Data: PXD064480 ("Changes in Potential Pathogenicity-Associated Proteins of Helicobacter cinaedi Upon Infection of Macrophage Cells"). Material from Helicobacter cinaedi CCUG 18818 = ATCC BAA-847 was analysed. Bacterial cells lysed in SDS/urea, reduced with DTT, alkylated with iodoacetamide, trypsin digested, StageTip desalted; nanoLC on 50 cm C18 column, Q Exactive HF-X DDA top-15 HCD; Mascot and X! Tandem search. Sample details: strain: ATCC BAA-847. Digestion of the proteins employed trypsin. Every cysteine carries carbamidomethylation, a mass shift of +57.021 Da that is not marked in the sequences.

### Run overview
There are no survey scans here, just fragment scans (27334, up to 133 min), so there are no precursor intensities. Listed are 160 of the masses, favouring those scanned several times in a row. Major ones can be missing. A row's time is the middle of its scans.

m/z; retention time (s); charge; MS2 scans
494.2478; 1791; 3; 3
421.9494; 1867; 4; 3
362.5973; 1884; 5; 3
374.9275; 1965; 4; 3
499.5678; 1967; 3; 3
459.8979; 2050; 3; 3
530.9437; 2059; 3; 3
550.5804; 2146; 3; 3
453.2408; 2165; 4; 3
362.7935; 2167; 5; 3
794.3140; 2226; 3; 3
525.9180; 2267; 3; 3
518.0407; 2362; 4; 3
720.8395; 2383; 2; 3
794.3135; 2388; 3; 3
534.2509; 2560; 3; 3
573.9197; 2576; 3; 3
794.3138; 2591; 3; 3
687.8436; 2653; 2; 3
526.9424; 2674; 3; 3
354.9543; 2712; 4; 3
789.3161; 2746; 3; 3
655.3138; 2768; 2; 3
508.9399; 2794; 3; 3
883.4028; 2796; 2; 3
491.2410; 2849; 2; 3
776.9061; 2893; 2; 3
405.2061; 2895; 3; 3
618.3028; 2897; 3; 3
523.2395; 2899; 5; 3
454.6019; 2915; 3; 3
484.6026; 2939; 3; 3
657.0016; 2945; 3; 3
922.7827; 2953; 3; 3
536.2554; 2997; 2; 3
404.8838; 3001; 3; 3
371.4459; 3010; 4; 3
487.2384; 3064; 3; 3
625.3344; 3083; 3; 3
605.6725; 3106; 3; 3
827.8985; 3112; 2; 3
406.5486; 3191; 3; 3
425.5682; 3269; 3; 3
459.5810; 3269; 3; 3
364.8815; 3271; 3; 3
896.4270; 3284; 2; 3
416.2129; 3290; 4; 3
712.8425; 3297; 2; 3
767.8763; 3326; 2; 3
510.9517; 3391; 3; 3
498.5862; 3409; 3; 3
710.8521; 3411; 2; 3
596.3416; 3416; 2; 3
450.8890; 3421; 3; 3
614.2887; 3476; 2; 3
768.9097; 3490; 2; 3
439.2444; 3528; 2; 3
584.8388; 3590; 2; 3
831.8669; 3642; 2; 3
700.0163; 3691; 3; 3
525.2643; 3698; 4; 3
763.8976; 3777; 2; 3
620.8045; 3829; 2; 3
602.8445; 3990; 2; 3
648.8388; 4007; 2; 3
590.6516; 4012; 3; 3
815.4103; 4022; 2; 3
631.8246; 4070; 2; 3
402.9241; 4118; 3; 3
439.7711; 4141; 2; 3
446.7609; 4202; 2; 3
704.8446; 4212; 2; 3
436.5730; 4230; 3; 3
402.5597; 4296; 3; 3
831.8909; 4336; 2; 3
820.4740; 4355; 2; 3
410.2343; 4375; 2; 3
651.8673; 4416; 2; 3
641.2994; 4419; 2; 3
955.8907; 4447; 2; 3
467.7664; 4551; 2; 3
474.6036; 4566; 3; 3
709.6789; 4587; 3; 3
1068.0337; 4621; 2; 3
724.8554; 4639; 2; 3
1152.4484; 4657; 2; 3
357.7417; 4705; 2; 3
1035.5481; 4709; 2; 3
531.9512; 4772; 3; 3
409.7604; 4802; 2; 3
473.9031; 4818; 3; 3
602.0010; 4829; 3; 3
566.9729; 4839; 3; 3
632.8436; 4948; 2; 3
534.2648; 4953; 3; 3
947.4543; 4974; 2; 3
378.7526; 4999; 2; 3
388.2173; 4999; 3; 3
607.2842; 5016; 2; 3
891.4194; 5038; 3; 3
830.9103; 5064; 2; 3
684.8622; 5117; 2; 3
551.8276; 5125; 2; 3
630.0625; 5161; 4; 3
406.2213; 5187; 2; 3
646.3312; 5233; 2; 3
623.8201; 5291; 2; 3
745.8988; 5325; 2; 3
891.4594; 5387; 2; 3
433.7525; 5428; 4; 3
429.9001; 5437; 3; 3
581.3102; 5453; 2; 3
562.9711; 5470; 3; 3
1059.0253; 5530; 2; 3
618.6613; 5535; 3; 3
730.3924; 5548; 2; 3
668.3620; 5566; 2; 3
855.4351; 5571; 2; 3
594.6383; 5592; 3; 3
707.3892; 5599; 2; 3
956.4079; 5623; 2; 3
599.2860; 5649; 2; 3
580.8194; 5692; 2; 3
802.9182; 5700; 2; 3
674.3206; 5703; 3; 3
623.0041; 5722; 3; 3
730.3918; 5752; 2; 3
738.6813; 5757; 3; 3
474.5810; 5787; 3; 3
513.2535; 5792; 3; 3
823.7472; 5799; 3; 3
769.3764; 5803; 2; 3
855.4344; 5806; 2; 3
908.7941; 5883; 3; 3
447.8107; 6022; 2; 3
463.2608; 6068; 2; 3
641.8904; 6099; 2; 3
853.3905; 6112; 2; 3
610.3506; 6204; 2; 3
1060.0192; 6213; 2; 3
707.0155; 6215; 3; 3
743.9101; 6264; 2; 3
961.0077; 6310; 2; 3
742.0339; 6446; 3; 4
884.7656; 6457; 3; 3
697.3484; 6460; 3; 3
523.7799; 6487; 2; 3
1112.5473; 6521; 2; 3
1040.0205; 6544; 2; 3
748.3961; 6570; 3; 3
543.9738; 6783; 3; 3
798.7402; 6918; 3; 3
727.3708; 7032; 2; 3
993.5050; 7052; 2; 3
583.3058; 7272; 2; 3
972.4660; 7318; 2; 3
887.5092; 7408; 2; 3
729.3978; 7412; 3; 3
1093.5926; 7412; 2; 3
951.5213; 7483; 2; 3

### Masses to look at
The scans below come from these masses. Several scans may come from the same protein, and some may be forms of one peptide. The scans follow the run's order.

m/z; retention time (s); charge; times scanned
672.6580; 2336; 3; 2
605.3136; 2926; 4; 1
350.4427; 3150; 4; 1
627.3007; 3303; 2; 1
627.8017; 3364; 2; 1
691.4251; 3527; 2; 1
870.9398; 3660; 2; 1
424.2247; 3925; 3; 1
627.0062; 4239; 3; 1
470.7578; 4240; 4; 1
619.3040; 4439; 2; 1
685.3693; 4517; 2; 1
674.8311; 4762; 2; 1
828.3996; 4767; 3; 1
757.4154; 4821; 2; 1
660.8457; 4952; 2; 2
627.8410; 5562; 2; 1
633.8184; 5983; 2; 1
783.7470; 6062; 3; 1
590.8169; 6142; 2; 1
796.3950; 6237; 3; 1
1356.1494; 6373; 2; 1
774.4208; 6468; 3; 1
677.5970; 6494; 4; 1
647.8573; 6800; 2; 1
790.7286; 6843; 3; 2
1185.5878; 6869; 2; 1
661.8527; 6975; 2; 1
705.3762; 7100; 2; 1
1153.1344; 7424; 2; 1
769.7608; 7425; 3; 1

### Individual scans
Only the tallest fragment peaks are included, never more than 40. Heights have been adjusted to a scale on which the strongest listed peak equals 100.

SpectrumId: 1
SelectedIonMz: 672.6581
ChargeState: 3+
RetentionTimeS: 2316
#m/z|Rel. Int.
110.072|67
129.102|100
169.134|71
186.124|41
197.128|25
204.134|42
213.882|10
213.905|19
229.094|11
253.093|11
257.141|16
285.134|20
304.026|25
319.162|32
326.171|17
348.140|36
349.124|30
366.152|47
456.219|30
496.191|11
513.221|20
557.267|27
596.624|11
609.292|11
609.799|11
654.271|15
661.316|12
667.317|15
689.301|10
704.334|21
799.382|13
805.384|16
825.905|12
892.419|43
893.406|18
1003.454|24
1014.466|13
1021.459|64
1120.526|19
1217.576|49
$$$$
Matched peaks: none made
Hits: unassigned

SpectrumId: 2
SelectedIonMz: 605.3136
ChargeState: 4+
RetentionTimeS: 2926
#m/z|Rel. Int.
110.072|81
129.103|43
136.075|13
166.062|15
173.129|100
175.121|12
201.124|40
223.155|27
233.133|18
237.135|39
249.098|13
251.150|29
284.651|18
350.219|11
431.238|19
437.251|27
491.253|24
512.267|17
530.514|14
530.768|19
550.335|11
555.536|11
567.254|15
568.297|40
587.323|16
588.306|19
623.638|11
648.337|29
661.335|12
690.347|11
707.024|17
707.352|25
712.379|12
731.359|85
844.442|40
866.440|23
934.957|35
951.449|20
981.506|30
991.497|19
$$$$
Matched peaks:
y1: 175.12
y3: 431.24
y4: 568.30
y4^2+: 284.65
y5: 731.36
y6: 844.44
y7: 981.51
y7^2+: 491.25
y10^2+: 648.34
y11^2+: 712.38
y15^2+: 934.96
y15^3+: 623.64
y16^2+: 991.50
y16^3+: 661.34
y17^3+: 707.02
y17^4+: 530.51
b2: 201.12
b4: 437.25
b5: 550.34
b8: 866.44
a2: 173.13
internal-HI-CO: 223.16
internal-VH: 237.14
internal-HI: 251.15
internal-IVH: 350.22
Imm-H: 110.07
Imm-Y: 136.08
y17^4+ isotope: 530.77
Hits:
1) SIVHISNDEKNSIHIYHQQR [0.99]
Source protein: Carbon-nitrogen hydrolase (HCBAA847_0477, A0AAI8QGG7)

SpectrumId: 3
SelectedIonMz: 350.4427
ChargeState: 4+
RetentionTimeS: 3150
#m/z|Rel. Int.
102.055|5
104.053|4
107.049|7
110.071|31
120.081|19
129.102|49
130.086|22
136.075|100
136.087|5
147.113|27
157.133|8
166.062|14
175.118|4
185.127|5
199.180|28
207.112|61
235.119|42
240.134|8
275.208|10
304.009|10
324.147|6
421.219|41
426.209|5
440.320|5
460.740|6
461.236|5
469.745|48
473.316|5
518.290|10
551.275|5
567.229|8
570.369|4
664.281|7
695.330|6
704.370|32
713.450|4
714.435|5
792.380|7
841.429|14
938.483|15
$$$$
Matched peaks:
y1: 147.11
y2: 275.21
y4: 518.29
y5: 704.37
y6: 841.43
y6^2+: 421.22
y7: 938.48
y7^2+: 469.75
y8^2+: 551.28
y1-H2O: 129.10
y1-NH3: 130.09
y7-H2O^2+: 460.74
y7-NH3^2+: 461.24
a2: 199.18
internal-IA-CO: 157.13
internal-IA: 185.13
internal-PH: 235.12
internal-HW: 324.15
internal-HWNE: 567.23
internal-PHWNE: 664.28
internal-PHWNEK: 792.38
Imm-E: 102.06
Imm-H: 110.07
Imm-Y: 136.08
Hits:
1) LIAYPHWNEKK [0.99]
Source protein: Carbon-nitrogen hydrolase (HCBAA847_0477, A0AAI8QGG7)

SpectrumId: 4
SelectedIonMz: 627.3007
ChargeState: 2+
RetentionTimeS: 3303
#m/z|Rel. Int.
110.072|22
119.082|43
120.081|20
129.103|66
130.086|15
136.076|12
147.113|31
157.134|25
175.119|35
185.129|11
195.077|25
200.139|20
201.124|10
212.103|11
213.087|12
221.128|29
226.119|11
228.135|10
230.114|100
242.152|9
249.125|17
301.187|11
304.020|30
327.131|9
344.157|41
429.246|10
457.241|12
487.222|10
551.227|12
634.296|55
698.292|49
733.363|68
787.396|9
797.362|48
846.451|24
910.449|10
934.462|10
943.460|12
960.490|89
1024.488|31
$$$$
Matched peaks:
y1: 175.12
y4: 551.23
y5: 698.29
y6: 797.36
y7: 910.45
y8: 1024.49
b2: 230.11
b3: 344.16
b4: 457.24
y5-CH4SO: 634.30
y6-CH4SO: 733.36
y7-CH4SO: 846.45
y8-CH4SO: 960.49
b2-H2O: 212.10
b2-NH3: 213.09
b3-NH3: 327.13
a4: 429.25
Imm-F: 120.08
Hits:
1) TQNIVFNM(+15.99)DR [0.99]
Source protein: HDOD domain protein (HCCG_02038, A0ABN0BCU4)

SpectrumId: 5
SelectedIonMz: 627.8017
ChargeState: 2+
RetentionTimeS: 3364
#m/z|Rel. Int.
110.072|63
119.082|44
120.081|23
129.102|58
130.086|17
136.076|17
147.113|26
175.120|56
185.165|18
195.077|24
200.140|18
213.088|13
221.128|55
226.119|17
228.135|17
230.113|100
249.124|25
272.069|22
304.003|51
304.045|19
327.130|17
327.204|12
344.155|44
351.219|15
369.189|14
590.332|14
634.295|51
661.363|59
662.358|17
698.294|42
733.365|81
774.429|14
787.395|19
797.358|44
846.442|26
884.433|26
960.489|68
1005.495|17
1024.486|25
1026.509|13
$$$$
Matched peaks:
y1: 175.12
y5: 698.29
y6: 797.36
y8: 1024.49
b2: 230.11
b3: 344.16
y5-CH4SO: 634.30
y6-CH4SO: 733.37
y7-CH4SO: 846.44
y8-CH4SO: 960.49
b2-NH3: 213.09
b3-NH3: 327.13
internal-NIV: 327.20
Imm-F: 120.08
Hits:
1) TQNIVFNM(+15.99)DR at M+1 [0.99]
Source protein: HDOD domain protein (HCCG_02038, A0ABN0BCU4)

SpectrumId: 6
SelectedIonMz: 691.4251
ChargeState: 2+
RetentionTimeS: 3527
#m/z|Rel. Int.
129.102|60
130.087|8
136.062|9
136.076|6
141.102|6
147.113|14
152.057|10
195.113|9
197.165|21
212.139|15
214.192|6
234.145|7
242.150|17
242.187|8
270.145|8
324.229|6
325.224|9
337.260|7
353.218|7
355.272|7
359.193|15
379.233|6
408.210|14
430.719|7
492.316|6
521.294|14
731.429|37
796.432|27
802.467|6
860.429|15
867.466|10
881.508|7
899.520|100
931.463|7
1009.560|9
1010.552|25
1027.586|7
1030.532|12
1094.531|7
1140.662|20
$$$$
Matched peaks:
y1: 147.11
y2: 234.15
y4: 408.21
y5: 521.29
y7: 731.43
y8: 802.47
y9: 899.52
y10: 1027.59
y11: 1140.66
b2: 242.19
b3: 355.27
y1-H2O: 129.10
y1-NH3: 130.09
y9-H2O: 881.51
y10-H2O: 1009.56
y10-NH3: 1010.55
b3-H2O: 337.26
a2: 214.19
internal-IQ: 242.15
internal-PIL: 324.23
internal-PAPI: 379.23
internal-PAPIL: 492.32
Hits:
1) KIIQPAPILSSSK [0.99]
Source protein: a variant or close relative of TPR repeat-containing protein (HCBAA847_1336, A0AAI8MN06)

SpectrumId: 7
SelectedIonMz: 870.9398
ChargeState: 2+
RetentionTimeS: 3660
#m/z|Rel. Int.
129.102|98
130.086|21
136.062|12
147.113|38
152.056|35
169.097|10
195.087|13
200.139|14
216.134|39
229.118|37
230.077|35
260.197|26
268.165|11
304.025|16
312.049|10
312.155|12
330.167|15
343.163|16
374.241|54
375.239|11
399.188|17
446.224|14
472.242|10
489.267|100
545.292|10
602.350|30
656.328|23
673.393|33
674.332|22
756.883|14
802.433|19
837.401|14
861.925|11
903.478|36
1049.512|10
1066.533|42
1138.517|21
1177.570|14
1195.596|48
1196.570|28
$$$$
Matched peaks: none made
Hits: unknown

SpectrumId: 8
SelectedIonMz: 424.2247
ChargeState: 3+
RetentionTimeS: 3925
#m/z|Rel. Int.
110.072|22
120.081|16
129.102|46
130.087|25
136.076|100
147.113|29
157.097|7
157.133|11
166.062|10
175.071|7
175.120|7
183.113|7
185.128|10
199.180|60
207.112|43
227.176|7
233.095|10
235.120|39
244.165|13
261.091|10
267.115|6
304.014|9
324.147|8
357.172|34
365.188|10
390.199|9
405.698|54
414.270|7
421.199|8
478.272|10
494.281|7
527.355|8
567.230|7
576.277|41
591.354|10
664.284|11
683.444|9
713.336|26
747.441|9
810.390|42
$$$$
Against scan 3, the neutral mass is about 128.09 Da lighter. Shared peaks include scan 3's y1. Moved by the same mass, divided by the ion's charge: that scan's y4 to 390.20 (y3 here), y5 to 576.28 (y4 here), y6 to 713.34 (y5 here), y6^2+ to 357.17 (y5^2+ here), y7 to 810.39 (y6 here).
Matched peaks:
y1: 147.11
y3: 390.20
y4: 576.28
y5: 713.34
y5^2+: 357.17
y6: 810.39
y6^2+: 405.70
b2: 227.18
y1-H2O: 129.10
y1-NH3: 130.09
a2: 199.18
internal-IA-CO: 157.13
internal-IA: 185.13
internal-PH: 235.12
internal-HW: 324.15
internal-PHW: 421.20
internal-HWNE: 567.23
internal-PHWNE: 664.28
Imm-H: 110.07
Imm-Y: 136.08
Hits:
1) LIAYPHWNEK [0.99]
Source protein: Carbon-nitrogen hydrolase (HCBAA847_0477, A0AAI8QGG7)

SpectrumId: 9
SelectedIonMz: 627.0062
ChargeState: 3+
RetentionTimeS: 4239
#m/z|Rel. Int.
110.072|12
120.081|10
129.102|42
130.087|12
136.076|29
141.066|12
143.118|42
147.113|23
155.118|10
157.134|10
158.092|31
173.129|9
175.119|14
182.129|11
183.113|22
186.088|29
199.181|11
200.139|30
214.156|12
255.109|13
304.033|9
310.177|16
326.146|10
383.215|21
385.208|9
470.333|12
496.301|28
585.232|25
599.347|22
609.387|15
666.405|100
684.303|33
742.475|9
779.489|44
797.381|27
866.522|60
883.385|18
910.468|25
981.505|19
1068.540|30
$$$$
Matched peaks:
y1: 175.12
y3: 383.22
y4: 496.30
y5: 609.39
y6: 666.41
y7: 779.49
y8: 866.52
y1-NH3: 158.09
b8-NH3: 883.39
a2: 200.14
Imm-H: 110.07
Hits:
1) QVADKEDNLSIGLLHAR [0.90]
Source protein: TPR repeat-containing protein (HCBAA847_1336, A0AAI8MN06)

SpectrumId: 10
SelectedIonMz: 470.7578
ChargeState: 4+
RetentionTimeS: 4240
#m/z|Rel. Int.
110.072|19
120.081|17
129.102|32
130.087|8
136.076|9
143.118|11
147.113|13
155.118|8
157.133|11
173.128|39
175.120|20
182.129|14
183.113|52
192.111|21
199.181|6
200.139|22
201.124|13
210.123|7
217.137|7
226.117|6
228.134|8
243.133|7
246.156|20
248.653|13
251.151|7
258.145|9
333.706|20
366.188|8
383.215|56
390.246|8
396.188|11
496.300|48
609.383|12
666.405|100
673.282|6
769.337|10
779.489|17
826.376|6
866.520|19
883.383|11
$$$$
Matched peaks:
y1: 175.12
y2: 246.16
y3: 383.22
y3^2+: 192.11
y4: 496.30
y4^2+: 248.65
y5: 609.38
y6: 666.41
y6^2+: 333.71
y7: 779.49
y7^2+: 390.25
y8: 866.52
b2: 228.13
y3-NH3: 366.19
b2-H2O: 210.12
b4-H2O: 396.19
b7-NH3: 769.34
b8-NH3: 883.38
a2: 200.14
internal-LS-CO: 173.13
internal-LS-H2O: 183.11
internal-LS: 201.12
internal-LH: 251.15
internal-KE: 258.15
Imm-H: 110.07
Hits:
1) QVADKEDNLSIGLLHAR at M+1 [0.99]
Source protein: TPR repeat-containing protein (HCBAA847_1336, A0AAI8MN06)

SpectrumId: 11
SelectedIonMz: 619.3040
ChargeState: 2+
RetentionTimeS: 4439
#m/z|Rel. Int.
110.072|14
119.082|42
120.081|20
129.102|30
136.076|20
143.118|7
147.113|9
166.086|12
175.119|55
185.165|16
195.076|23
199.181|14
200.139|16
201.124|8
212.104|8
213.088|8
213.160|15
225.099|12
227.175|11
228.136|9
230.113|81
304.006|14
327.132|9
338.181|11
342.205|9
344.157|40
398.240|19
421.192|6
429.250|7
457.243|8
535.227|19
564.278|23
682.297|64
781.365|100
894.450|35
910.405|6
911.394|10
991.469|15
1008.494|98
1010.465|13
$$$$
Relative to scan 4, this peptide measures about 15.99 Da lighter. The peaks in common include scan 4's b2, b3, b4 and y1. Moved by the same mass: scan 4's y4 to 535.23, y5 to 682.30, y6 to 781.37, y7 to 894.45, y8 to 1008.49.
Matched peaks:
y1: 175.12
y4: 535.23
y5: 682.30
y6: 781.37
y7: 894.45
y8: 1008.49
b2: 230.11
b3: 344.16
b4: 457.24
y8-NH3: 991.47
b2-H2O: 212.10
b2-NH3: 213.09
b3-NH3: 327.13
internal-IV-CO: 185.17
internal-NI-CO: 200.14
internal-IV: 213.16
internal-NI: 228.14
Imm-F: 120.08
Hits:
1) TQNIVFNMDR [0.99]
Source protein: HDOD domain protein (HCCG_02038, A0ABN0BCU4)

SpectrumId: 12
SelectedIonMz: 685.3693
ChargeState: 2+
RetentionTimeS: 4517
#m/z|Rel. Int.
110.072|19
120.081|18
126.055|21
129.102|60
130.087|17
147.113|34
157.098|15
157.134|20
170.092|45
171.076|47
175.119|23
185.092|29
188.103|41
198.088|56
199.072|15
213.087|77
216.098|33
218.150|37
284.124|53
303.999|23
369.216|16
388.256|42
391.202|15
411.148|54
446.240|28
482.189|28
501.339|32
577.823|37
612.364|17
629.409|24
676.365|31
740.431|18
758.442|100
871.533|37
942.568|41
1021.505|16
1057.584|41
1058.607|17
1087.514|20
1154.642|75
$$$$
Matched peaks:
y1: 147.11
y2: 218.15
y4: 388.26
y5: 501.34
y7: 758.44
y8: 871.53
y9: 942.57
y10: 1057.58
y11: 1154.64
y11^2+: 577.82
b2: 216.10
y1-H2O: 129.10
y1-NH3: 130.09
y6-NH3: 612.36
y7-H2O: 740.43
b2-H2O: 198.09
b2-NH3: 199.07
b4-NH3: 411.15
b5-NH3: 482.19
b10-H2O: 1021.51
a2: 188.10
precursor-H2O^2+: 676.37
internal-SP-CO: 157.10
internal-SP: 185.09
internal-PD: 213.09
internal-PDA: 284.12
Hits:
1) QSPDAIEQIGIAK [0.99]
Source protein: tRNA modification GTPase MnmE (trmE, A0AAI8QH57)

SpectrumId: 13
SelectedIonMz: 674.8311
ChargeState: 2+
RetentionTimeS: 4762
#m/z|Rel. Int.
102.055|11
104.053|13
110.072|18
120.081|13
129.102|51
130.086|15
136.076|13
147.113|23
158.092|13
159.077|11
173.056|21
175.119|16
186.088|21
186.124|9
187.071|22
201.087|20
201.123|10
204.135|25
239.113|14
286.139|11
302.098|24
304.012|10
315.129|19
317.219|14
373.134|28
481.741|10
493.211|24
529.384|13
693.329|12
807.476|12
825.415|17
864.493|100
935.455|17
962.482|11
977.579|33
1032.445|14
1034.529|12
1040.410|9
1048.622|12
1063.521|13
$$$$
Matched peaks:
y1: 147.11
y2: 204.14
y3: 317.22
y7: 825.42
y8: 962.48
y8^2+: 481.74
y9: 1063.52
b2: 187.07
b3: 286.14
b9: 1032.45
y1-H2O: 129.10
y1-NH3: 130.09
y2-H2O: 186.12
a2: 159.08
Imm-E: 102.06
Imm-M: 104.05
Imm-H: 110.07
Imm-F: 120.08
Hits:
1) DAVTHTMFELGK [0.99]
Source protein: TPR repeat-containing protein (HCBAA847_1336, A0AAI8MN06)

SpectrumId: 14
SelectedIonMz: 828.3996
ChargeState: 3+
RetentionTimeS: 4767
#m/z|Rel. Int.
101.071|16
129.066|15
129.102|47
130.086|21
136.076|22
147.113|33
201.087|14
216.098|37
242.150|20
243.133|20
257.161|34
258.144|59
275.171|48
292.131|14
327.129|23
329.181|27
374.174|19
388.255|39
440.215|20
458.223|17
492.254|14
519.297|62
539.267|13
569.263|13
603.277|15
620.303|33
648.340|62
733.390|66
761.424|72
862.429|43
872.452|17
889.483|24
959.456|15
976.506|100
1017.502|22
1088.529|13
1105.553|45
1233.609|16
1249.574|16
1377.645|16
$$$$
Matched peaks: none made
Hits: unidentified

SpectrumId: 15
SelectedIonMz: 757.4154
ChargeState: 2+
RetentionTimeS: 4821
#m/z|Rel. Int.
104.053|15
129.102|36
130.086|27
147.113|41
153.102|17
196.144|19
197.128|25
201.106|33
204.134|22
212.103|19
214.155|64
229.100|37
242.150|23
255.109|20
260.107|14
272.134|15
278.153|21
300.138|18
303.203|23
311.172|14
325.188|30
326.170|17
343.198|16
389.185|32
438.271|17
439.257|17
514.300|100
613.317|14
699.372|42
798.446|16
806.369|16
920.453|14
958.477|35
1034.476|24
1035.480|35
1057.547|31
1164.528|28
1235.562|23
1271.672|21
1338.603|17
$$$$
Matched peaks: none made
Hits: none found

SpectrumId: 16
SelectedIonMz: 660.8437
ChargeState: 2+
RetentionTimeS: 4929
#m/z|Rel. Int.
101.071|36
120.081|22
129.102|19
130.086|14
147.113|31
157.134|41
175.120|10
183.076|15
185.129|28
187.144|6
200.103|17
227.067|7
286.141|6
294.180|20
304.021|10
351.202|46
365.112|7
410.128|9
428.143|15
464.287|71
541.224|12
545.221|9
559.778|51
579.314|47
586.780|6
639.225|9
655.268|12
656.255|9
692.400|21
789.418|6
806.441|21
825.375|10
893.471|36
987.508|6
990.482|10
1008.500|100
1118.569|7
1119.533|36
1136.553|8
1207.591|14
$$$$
Matched peaks: none made
Hits: unidentified

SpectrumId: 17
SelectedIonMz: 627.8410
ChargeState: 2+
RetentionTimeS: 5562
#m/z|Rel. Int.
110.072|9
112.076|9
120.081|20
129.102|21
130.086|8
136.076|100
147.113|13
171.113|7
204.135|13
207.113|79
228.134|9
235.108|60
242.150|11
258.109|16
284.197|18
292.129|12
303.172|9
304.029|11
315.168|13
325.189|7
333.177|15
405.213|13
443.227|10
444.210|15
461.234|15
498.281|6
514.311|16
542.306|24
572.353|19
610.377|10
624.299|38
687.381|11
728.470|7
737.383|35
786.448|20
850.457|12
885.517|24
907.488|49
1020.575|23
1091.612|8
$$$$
Matched peaks:
y1: 147.11
y2: 204.14
y3: 333.18
y4: 461.23
y5: 624.30
y6: 737.38
y8: 907.49
y9: 1020.58
y10: 1091.61
b2: 235.11
b4: 405.21
y1-H2O: 129.10
y1-NH3: 130.09
y3-H2O: 315.17
y4-H2O: 443.23
y4-NH3: 444.21
a2: 207.11
internal-LG: 171.11
internal-ALG: 242.15
internal-LGL: 284.20
internal-YQ: 292.13
Imm-Y: 136.08
Hits:
1) YALGLLYQEGK [0.99]
Source protein: TPR repeat-containing protein (HCBAA847_1336, A0AAI8MN06)
Further peaks fit a co-eluting peptide: EGAIVVDIGINR (2+, m/z 628.35): b3 258.11, y5 572.35, y6 687.38, y7 786.45, y8 885.52

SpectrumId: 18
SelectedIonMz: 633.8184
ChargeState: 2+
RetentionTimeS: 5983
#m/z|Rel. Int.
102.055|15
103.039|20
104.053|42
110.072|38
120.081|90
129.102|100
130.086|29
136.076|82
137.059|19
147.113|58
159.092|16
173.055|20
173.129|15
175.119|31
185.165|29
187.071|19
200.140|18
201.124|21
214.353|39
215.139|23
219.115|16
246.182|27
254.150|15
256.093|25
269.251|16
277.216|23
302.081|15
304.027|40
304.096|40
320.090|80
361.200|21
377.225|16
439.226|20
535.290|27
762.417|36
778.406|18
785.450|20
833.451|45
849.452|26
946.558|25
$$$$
Matched peaks: none made
Hits: unidentified

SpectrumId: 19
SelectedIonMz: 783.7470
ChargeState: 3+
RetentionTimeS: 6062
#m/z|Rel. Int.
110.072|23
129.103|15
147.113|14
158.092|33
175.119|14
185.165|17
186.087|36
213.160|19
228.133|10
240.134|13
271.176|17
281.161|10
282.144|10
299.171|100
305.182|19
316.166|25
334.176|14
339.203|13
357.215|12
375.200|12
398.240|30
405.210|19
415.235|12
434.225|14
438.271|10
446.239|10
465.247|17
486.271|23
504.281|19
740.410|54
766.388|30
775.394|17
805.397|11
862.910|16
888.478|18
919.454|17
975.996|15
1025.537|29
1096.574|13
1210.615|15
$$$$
Matched peaks:
y1: 147.11
y3: 305.18
y4: 434.23
y7: 775.39
y8: 888.48
y10: 1096.57
y11: 1210.62
y15^2+: 805.40
y16^2+: 862.91
y17^2+: 919.45
y18^2+: 976.00
b2: 186.09
b3: 299.17
b4: 398.24
y1-H2O: 129.10
b3-H2O: 281.16
b3-NH3: 282.14
a2: 158.09
a3: 271.18
internal-LV-CO: 185.17
internal-LV: 213.16
internal-NL: 228.13
Imm-H: 110.07
Hits:
1) NALVIIDDGNLNAHINNIESAK at M+1 [0.99]
Source protein: TPR repeat-containing protein (HCBAA847_1336, A0AAI8MN06)

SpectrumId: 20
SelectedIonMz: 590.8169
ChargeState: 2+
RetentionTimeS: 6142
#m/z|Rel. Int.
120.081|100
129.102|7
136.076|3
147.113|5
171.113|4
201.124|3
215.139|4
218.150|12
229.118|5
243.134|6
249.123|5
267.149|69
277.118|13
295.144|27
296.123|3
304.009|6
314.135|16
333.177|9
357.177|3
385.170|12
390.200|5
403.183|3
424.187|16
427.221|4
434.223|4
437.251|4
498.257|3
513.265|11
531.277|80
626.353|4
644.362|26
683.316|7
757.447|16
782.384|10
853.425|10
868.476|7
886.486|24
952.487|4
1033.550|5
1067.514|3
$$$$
Matched peaks:
y1: 147.11
y2: 218.15
y3: 333.18
y4: 434.22
y5: 531.28
y6: 644.36
y7: 757.45
y8: 886.49
y9: 1033.55
b2: 295.14
b3: 424.19
y1-H2O: 129.10
y2-NH3: 201.12
y5-H2O: 513.27
y6-H2O: 626.35
y8-H2O: 868.48
a2: 267.15
internal-EI-CO: 215.14
internal-EI: 243.13
internal-FE-CO: 249.12
internal-FE: 277.12
internal-PTD-H2O: 296.12
internal-PTD: 314.14
internal-PTDA: 385.17
internal-FEI: 390.20
internal-LPTD: 427.22
Imm-F: 120.08
Hits:
1) FFEILPTDAK [0.99]
Source protein: HDOD domain protein (HCCG_02038, A0ABN0BCU4)

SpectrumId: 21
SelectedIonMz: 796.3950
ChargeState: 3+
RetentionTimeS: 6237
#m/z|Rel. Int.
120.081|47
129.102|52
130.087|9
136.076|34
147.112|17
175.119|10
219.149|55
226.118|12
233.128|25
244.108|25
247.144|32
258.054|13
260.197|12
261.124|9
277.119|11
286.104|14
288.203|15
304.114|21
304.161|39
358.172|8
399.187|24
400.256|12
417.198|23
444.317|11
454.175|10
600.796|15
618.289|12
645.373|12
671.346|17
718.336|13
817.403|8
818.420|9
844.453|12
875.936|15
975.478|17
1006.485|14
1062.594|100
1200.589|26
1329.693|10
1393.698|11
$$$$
Matched peaks:
y1: 147.11
y2: 260.20
y4: 444.32
y12: 1393.70
y15^2+: 818.42
y16^2+: 875.94
b2: 247.14
y1-H2O: 129.10
y1-NH3: 130.09
b3-H2O: 358.17
b5-H2O: 618.29
a2: 219.15
Imm-F: 120.08
Imm-Y: 136.08
Hits:
1) VFEPYN(+0.98)GGKPYNM(+15.99)EDAIALIK at M+1 [0.85]
Source protein: HDOD domain protein (HCCG_02038, A0ABN0BCU4)

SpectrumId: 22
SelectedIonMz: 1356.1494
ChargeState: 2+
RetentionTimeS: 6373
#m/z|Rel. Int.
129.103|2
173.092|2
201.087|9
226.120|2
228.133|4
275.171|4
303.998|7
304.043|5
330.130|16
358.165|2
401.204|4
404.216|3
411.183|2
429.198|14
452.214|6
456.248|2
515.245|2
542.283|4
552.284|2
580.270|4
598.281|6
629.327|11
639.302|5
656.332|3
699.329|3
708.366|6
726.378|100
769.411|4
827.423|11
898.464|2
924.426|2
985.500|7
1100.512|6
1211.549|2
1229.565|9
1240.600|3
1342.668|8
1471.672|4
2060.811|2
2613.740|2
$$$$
Matched peaks:
y3: 275.17
y4: 404.22
y6: 629.33
y7: 726.38
y8: 827.42
y9: 898.46
y10: 985.50
y11: 1100.51
y12: 1229.57
y14: 1471.67
b2: 201.09
b3: 330.13
b4: 429.20
b5: 542.28
b6: 656.33
b7: 769.41
b11: 1240.60
y1-H2O: 129.10
y5-NH3: 515.25
y7-H2O: 708.37
y12-H2O: 1211.55
b4-H2O: 411.18
b6-NH3: 639.30
a2: 173.09
a4: 401.20
internal-PQ: 226.12
internal-IN: 228.13
internal-PPQE: 452.21
internal-EVIN: 456.25
internal-PPQEGA: 580.27
Hits:
1) AEEVINLDENLEIEDSATPPQEGAK [0.99]
Source protein: TPR repeat-containing protein (HCBAA847_1336, A0AAI8MN06)

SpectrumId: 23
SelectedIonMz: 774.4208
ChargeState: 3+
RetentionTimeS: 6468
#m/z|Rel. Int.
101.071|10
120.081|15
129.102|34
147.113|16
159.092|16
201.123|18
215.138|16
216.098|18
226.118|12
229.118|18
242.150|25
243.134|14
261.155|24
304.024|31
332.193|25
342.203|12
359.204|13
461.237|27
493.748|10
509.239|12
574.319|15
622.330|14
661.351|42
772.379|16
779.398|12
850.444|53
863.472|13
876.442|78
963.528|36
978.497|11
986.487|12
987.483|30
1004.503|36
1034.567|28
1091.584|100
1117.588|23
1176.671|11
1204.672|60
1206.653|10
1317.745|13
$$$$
Matched peaks:
y1: 147.11
y2: 261.16
y3: 332.19
y4: 461.24
y5: 574.32
y6: 661.35
y8: 876.44
y9: 1004.50
y10: 1117.59
b2: 229.12
b3: 342.20
b7: 779.40
b8: 850.44
b9: 963.53
b10: 1034.57
b11: 1091.58
b12: 1204.67
b13: 1317.75
y1-H2O: 129.10
y7-NH3: 772.38
y9-H2O: 986.49
y9-NH3: 987.48
y9-H2O^2+: 493.75
a2: 201.12
a12: 1176.67
internal-LE-CO: 215.14
internal-QS: 216.10
internal-IQ: 242.15
internal-LE: 243.13
Imm-Q: 101.07
Hits:
1) LDLAQTHAIAGIIQSQSLEANK [0.99]
Source protein: tRNA modification GTPase MnmE (trmE, A0AAI8QH57)

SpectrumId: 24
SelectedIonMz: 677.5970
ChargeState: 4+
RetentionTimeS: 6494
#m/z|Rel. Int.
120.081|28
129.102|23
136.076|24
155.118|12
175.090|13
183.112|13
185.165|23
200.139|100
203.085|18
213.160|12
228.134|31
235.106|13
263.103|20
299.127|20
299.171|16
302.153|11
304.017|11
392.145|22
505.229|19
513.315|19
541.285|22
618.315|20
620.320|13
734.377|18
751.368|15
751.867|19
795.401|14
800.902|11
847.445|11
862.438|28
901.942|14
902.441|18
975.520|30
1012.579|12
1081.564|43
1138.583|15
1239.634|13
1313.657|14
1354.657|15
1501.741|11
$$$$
Matched peaks:
y8: 847.45
y10: 1081.56
y10^2+: 541.29
y12: 1313.66
y14^2+: 795.40
b2: 263.10
b3: 392.15
b4: 505.23
b5: 618.32
y1-H2O: 129.10
a2: 235.11
Imm-F: 120.08
Imm-Y: 136.08
Hits:
1) FDEILIQSTAYITMPHAASDEVKK [0.90]
Source protein: HDOD domain protein (HCCG_02038, A0ABN0BCU4)

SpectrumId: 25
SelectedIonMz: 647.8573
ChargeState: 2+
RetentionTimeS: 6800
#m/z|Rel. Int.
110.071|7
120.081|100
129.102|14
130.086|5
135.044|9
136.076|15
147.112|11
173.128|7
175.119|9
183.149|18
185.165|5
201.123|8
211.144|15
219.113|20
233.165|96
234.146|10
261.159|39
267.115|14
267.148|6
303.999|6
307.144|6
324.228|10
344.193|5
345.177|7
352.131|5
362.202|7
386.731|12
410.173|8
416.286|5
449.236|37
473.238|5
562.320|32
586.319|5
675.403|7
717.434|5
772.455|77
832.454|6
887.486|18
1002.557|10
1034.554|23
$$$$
Matched peaks:
y1: 147.11
y2: 234.15
y3: 362.20
y4: 449.24
y5: 562.32
y6: 675.40
y7: 772.46
y7^2+: 386.73
y8: 887.49
y9: 1034.55
b2: 261.16
y1-H2O: 129.10
y1-NH3: 130.09
y3-H2O: 344.19
y3-NH3: 345.18
a2: 233.17
internal-LS-CO: 173.13
internal-PI-CO: 183.15
internal-LS: 201.12
internal-PI: 211.14
internal-PIL: 324.23
internal-FFD: 410.17
internal-FDPI: 473.24
Imm-F: 120.08
Hits:
1) LFFDPILSQSK [0.99]
Source protein: Methylamine utilization protein MauG (HCBAA847_2153, A0AAI8MPG5)

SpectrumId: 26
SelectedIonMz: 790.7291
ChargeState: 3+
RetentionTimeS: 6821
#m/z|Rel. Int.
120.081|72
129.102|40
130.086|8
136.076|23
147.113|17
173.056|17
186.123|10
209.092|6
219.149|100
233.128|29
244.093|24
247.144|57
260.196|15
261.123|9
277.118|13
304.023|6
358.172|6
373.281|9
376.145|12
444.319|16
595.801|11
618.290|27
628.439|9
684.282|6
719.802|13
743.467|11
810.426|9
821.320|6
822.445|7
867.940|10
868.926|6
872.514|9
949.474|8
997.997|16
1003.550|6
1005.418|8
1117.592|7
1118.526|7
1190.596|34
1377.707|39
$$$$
Matched peaks:
y1: 147.11
y2: 260.20
y3: 373.28
y4: 444.32
y6: 628.44
y7: 743.47
y8: 872.51
y9: 1003.55
y10: 1117.59
y12: 1377.71
y15^2+: 810.43
y16^2+: 867.94
y17^2+: 949.47
y18^2+: 998.00
b2: 247.14
y1-H2O: 129.10
y1-NH3: 130.09
b3-H2O: 358.17
b5-H2O: 618.29
a2: 219.15
internal-N(+0.98)G: 173.06
internal-GK: 186.12
internal-PY-CO: 233.13
internal-PY: 261.12
internal-FE: 277.12
Imm-F: 120.08
Imm-Y: 136.08
Hits:
1) VFEPYN(+0.98)GGKPYNMEDAIALIK [0.99]
Source protein: HDOD domain protein (HCCG_02038, A0ABN0BCU4)

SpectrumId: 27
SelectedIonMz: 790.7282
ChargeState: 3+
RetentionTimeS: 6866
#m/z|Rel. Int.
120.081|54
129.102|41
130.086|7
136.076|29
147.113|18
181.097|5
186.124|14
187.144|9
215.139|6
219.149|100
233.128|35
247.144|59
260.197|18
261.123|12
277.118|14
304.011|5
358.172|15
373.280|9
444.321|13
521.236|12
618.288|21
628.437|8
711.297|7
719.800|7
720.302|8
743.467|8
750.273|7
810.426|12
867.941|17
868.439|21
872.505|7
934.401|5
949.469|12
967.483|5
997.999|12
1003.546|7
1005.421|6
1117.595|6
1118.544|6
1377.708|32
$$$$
Same precursor as scan 26. Recurring here: scan 26's y8, y9, y10, y12, y15^2+, y16^2+, y17^2+ and y18^2+.
Matched peaks:
y1: 147.11
y2: 260.20
y3: 373.28
y3^2+: 187.14
y4: 444.32
y6: 628.44
y7: 743.47
y8: 872.51
y9: 1003.55
y10: 1117.60
y12: 1377.71
y15^2+: 810.43
y16^2+: 867.94
y17^2+: 949.47
y18^2+: 998.00
b2: 247.14
y1-H2O: 129.10
y1-NH3: 130.09
b3-H2O: 358.17
b5-H2O: 618.29
a2: 219.15
internal-GK: 186.12
internal-PY-CO: 233.13
internal-PY: 261.12
internal-FE: 277.12
internal-PYNMED: 750.27
Imm-F: 120.08
Imm-Y: 136.08
y16^2+ isotope: 868.44
Hits:
1) VFEPYN(+0.98)GGKPYNMEDAIALIK [0.99]
Source protein: HDOD domain protein (HCCG_02038, A0ABN0BCU4)

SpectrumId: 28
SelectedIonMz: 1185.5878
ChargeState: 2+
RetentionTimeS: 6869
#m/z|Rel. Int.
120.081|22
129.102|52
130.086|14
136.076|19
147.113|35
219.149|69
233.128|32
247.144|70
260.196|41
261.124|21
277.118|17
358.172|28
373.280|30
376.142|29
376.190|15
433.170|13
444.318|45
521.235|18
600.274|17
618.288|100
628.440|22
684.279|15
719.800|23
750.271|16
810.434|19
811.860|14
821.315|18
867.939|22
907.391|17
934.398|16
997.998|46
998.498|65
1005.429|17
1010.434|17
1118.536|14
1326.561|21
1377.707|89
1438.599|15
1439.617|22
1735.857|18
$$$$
The same neutral mass as scan 27, at another charge and at about the same time. Shared peaks include scan 27's y2, y3, y4, y6, y12, y15^2+, y16^2+ and y18^2+.
Matched peaks:
y1: 147.11
y2: 260.20
y3: 373.28
y4: 444.32
y6: 628.44
y12: 1377.71
y15^2+: 810.43
y16^2+: 867.94
y18^2+: 998.00
b2: 247.14
b3: 376.19
b16^2+: 907.39
y1-H2O: 129.10
y1-NH3: 130.09
b3-H2O: 358.17
b5-H2O: 618.29
a2: 219.15
internal-PY-CO: 233.13
internal-PY: 261.12
internal-FE: 277.12
internal-PYN(+0.98)G: 433.17
internal-PYNMED: 750.27
Imm-F: 120.08
Imm-Y: 136.08
y18^2+ isotope: 998.50
Hits:
1) VFEPYN(+0.98)GGKPYNMEDAIALIK [0.95]
Source protein: HDOD domain protein (HCCG_02038, A0ABN0BCU4)

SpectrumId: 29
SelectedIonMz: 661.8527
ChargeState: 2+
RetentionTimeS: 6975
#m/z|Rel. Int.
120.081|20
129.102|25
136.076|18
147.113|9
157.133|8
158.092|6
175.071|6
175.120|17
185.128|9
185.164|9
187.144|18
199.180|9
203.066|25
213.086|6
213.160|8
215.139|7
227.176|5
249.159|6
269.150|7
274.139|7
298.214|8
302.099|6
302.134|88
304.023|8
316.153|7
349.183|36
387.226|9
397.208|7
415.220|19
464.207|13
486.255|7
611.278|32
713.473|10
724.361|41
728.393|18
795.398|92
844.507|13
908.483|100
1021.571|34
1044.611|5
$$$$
Matched peaks:
y1: 175.12
y3: 349.18
y4: 464.21
y5: 611.28
y6: 724.36
y7: 795.40
y8: 908.48
y9: 1021.57
b2: 203.07
b3: 302.13
b4: 415.22
y1-NH3: 158.09
b4-H2O: 397.21
a2: 175.07
a3: 274.14
a4: 387.23
internal-IA-CO: 157.13
internal-IA: 185.13
internal-VI-CO: 185.16
internal-II-CO: 199.18
internal-VI: 213.16
internal-II: 227.18
internal-IIA: 298.21
Imm-F: 120.08
Hits:
1) SDVIIALFDSSR [0.99]
Source protein: tRNA modification GTPase MnmE (trmE, A0AAI8QH57)

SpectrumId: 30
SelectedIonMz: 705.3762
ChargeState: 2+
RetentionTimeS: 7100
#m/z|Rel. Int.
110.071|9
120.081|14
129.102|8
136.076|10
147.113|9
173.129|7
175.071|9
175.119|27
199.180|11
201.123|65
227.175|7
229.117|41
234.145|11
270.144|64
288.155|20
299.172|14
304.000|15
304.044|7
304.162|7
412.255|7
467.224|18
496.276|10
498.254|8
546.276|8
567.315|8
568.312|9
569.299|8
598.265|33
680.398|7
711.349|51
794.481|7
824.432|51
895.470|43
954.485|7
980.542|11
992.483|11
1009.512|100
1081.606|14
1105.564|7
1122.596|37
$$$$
Matched peaks:
y1: 175.12
y2: 304.16
y3: 467.22
y4: 598.27
y5: 711.35
y6: 824.43
y7: 895.47
y8: 1009.51
y9: 1122.60
b2: 175.07
b3: 288.16
y8-NH3: 992.48
y9-NH3: 1105.56
b3-H2O: 270.14
b5-NH3: 498.25
b6-H2O: 568.31
b8-H2O: 794.48
internal-SL-CO: 173.13
internal-LL-CO: 199.18
internal-SL: 201.12
internal-LL: 227.18
internal-LNA: 299.17
internal-LLNA: 412.26
Imm-Y: 136.08
Hits:
1) SSLLNALLMYER [0.99]
Source protein: tRNA modification GTPase MnmE (trmE, A0AAI8QH57)

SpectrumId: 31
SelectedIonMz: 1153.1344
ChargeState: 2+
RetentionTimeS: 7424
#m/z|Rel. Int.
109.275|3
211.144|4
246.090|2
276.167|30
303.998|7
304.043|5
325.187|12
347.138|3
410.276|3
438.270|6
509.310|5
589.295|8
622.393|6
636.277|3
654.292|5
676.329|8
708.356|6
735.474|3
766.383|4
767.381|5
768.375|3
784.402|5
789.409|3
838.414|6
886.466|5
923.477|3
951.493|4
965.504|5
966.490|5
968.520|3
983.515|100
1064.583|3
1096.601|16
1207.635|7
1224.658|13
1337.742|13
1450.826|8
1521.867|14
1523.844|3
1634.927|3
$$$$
Matched peaks:
y2: 276.17
y5: 589.30
y6: 676.33
y7: 789.41
y8: 886.47
y9: 983.52
y10: 1096.60
y11: 1224.66
y12: 1337.74
y13: 1450.83
y14: 1521.87
b2: 246.09
b3: 347.14
b7: 784.40
b9: 968.52
y9-H2O: 965.50
y9-NH3: 966.49
y11-NH3: 1207.64
b6-NH3: 654.29
b7-NH3: 767.38
b8-NH3: 838.41
b9-NH3: 951.49
b10-NH3: 1064.58
internal-PL: 211.14
internal-PLN: 325.19
internal-PLNI: 438.27
internal-PLNIA: 509.31
internal-PLNIAL: 622.39
Hits:
1) MNTPLNIALLQLPPLSPTDTR [0.99]
Source protein: Carbon-nitrogen hydrolase (HCBAA847_0477, A0AAI8QGG7)

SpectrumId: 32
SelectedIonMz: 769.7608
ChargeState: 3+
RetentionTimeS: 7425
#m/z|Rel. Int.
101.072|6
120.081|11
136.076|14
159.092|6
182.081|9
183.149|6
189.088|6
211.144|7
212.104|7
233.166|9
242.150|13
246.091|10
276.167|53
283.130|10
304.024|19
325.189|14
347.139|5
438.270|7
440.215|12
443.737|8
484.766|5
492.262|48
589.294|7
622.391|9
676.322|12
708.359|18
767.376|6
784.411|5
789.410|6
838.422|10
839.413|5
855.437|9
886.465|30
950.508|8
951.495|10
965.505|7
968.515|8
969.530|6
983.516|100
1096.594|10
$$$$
Matched peaks:
y2: 276.17
y5: 589.29
y6: 676.32
y7: 789.41
y8: 886.47
y8^2+: 443.74
y9: 983.52
y9^2+: 492.26
y10: 1096.59
b2: 246.09
b3: 347.14
b7: 784.41
b8: 855.44
b9: 968.52
y9-H2O: 965.51
b7-NH3: 767.38
b8-NH3: 838.42
b9-H2O: 950.51
b9-NH3: 951.50
internal-PL-CO: 183.15
internal-PL: 211.14
internal-LQ: 242.15
internal-PLN: 325.19
internal-PLNI: 438.27
internal-PLNIAL: 622.39
Imm-Q: 101.07
Hits:
1) MNTPLNIALLQLPPLSPTDTR at M+2 [0.99]
Source protein: Carbon-nitrogen hydrolase (HCBAA847_0477, A0AAI8QGG7)

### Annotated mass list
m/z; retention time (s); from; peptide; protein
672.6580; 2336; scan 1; unknown; -
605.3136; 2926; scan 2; SIVHISNDEKNSIHIYHQQR; Carbon-nitrogen hydrolase (A0AAI8QGG7)
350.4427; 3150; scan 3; LIAYPHWNEKK; Carbon-nitrogen hydrolase (A0AAI8QGG7)
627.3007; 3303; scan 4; TQNIVFNM(+15.99)DR; HDOD domain protein (A0ABN0BCU4)
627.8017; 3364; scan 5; TQNIVFNM(+15.99)DR at M+1; HDOD domain protein (A0ABN0BCU4)
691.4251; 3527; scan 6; KIIQPAPILSSSK; a variant or close relative of TPR repeat-containing protein (A0AAI8MN06)
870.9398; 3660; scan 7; unknown; -
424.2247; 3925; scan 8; LIAYPHWNEK; Carbon-nitrogen hydrolase (A0AAI8QGG7)
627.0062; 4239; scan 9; QVADKEDNLSIGLLHAR; TPR repeat-containing protein (A0AAI8MN06)
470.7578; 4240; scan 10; QVADKEDNLSIGLLHAR at M+1; TPR repeat-containing protein (A0AAI8MN06)
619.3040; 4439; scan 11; TQNIVFNMDR; HDOD domain protein (A0ABN0BCU4)
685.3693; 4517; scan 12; QSPDAIEQIGIAK; trmE
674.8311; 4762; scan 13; DAVTHTMFELGK; TPR repeat-containing protein (A0AAI8MN06)
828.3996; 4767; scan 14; unknown; -
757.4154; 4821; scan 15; unknown; -
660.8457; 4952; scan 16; unknown; -
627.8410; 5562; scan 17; YALGLLYQEGK; TPR repeat-containing protein (A0AAI8MN06)
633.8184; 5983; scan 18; unknown; -
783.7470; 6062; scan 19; NALVIIDDGNLNAHINNIESAK at M+1; TPR repeat-containing protein (A0AAI8MN06)
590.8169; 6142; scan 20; FFEILPTDAK; HDOD domain protein (A0ABN0BCU4)
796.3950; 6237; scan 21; VFEPYN(+0.98)GGKPYNM(+15.99)EDAIALIK at M+1; HDOD domain protein (A0ABN0BCU4)
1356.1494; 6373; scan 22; AEEVINLDENLEIEDSATPPQEGAK; TPR repeat-containing protein (A0AAI8MN06)
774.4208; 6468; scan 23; LDLAQTHAIAGIIQSQSLEANK; trmE
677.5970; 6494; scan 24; FDEILIQSTAYITMPHAASDEVKK; HDOD domain protein (A0ABN0BCU4)
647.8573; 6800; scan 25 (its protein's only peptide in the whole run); LFFDPILSQSK; Methylamine utilization protein MauG (A0AAI8MPG5) (rests on one peptide)
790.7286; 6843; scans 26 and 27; VFEPYN(+0.98)GGKPYNMEDAIALIK; HDOD domain protein (A0ABN0BCU4)
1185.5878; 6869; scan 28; VFEPYN(+0.98)GGKPYNMEDAIALIK; HDOD domain protein (A0ABN0BCU4)
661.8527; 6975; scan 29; SDVIIALFDSSR; trmE
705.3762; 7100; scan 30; SSLLNALLMYER; trmE
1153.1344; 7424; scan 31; MNTPLNIALLQLPPLSPTDTR; Carbon-nitrogen hydrolase (A0AAI8QGG7)
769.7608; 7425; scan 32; MNTPLNIALLQLPPLSPTDTR at M+2; Carbon-nitrogen hydrolase (A0AAI8QGG7)

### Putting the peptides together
- Scans 2, 3, 8, 31 and 32: 4 peptides of Carbon-nitrogen hydrolase (HCBAA847_0477, A0AAI8QGG7). These scans cover residues 1-21 and 102-132 of its 271 residues.
- Scans 4, 5, 11, 20, 21, 24, 26, 27 and 28: 4 peptides of HDOD domain protein (HCCG_02038, A0ABN0BCU4). These scans cover residues 206-229, 240-260 and 264-283 of its 288 residues.
- Scans 6, 9, 10, 13, 17, 19 and 22: 6 peptides of TPR repeat-containing protein (HCBAA847_1336, A0AAI8MN06) or of its close relatives.
- Scans 12, 23, 29 and 30: 4 peptides of tRNA modification GTPase MnmE (trmE, A0AAI8QH57). These scans cover residues 128-149, 236-247, 282-294 and 302-313 of its 465 residues.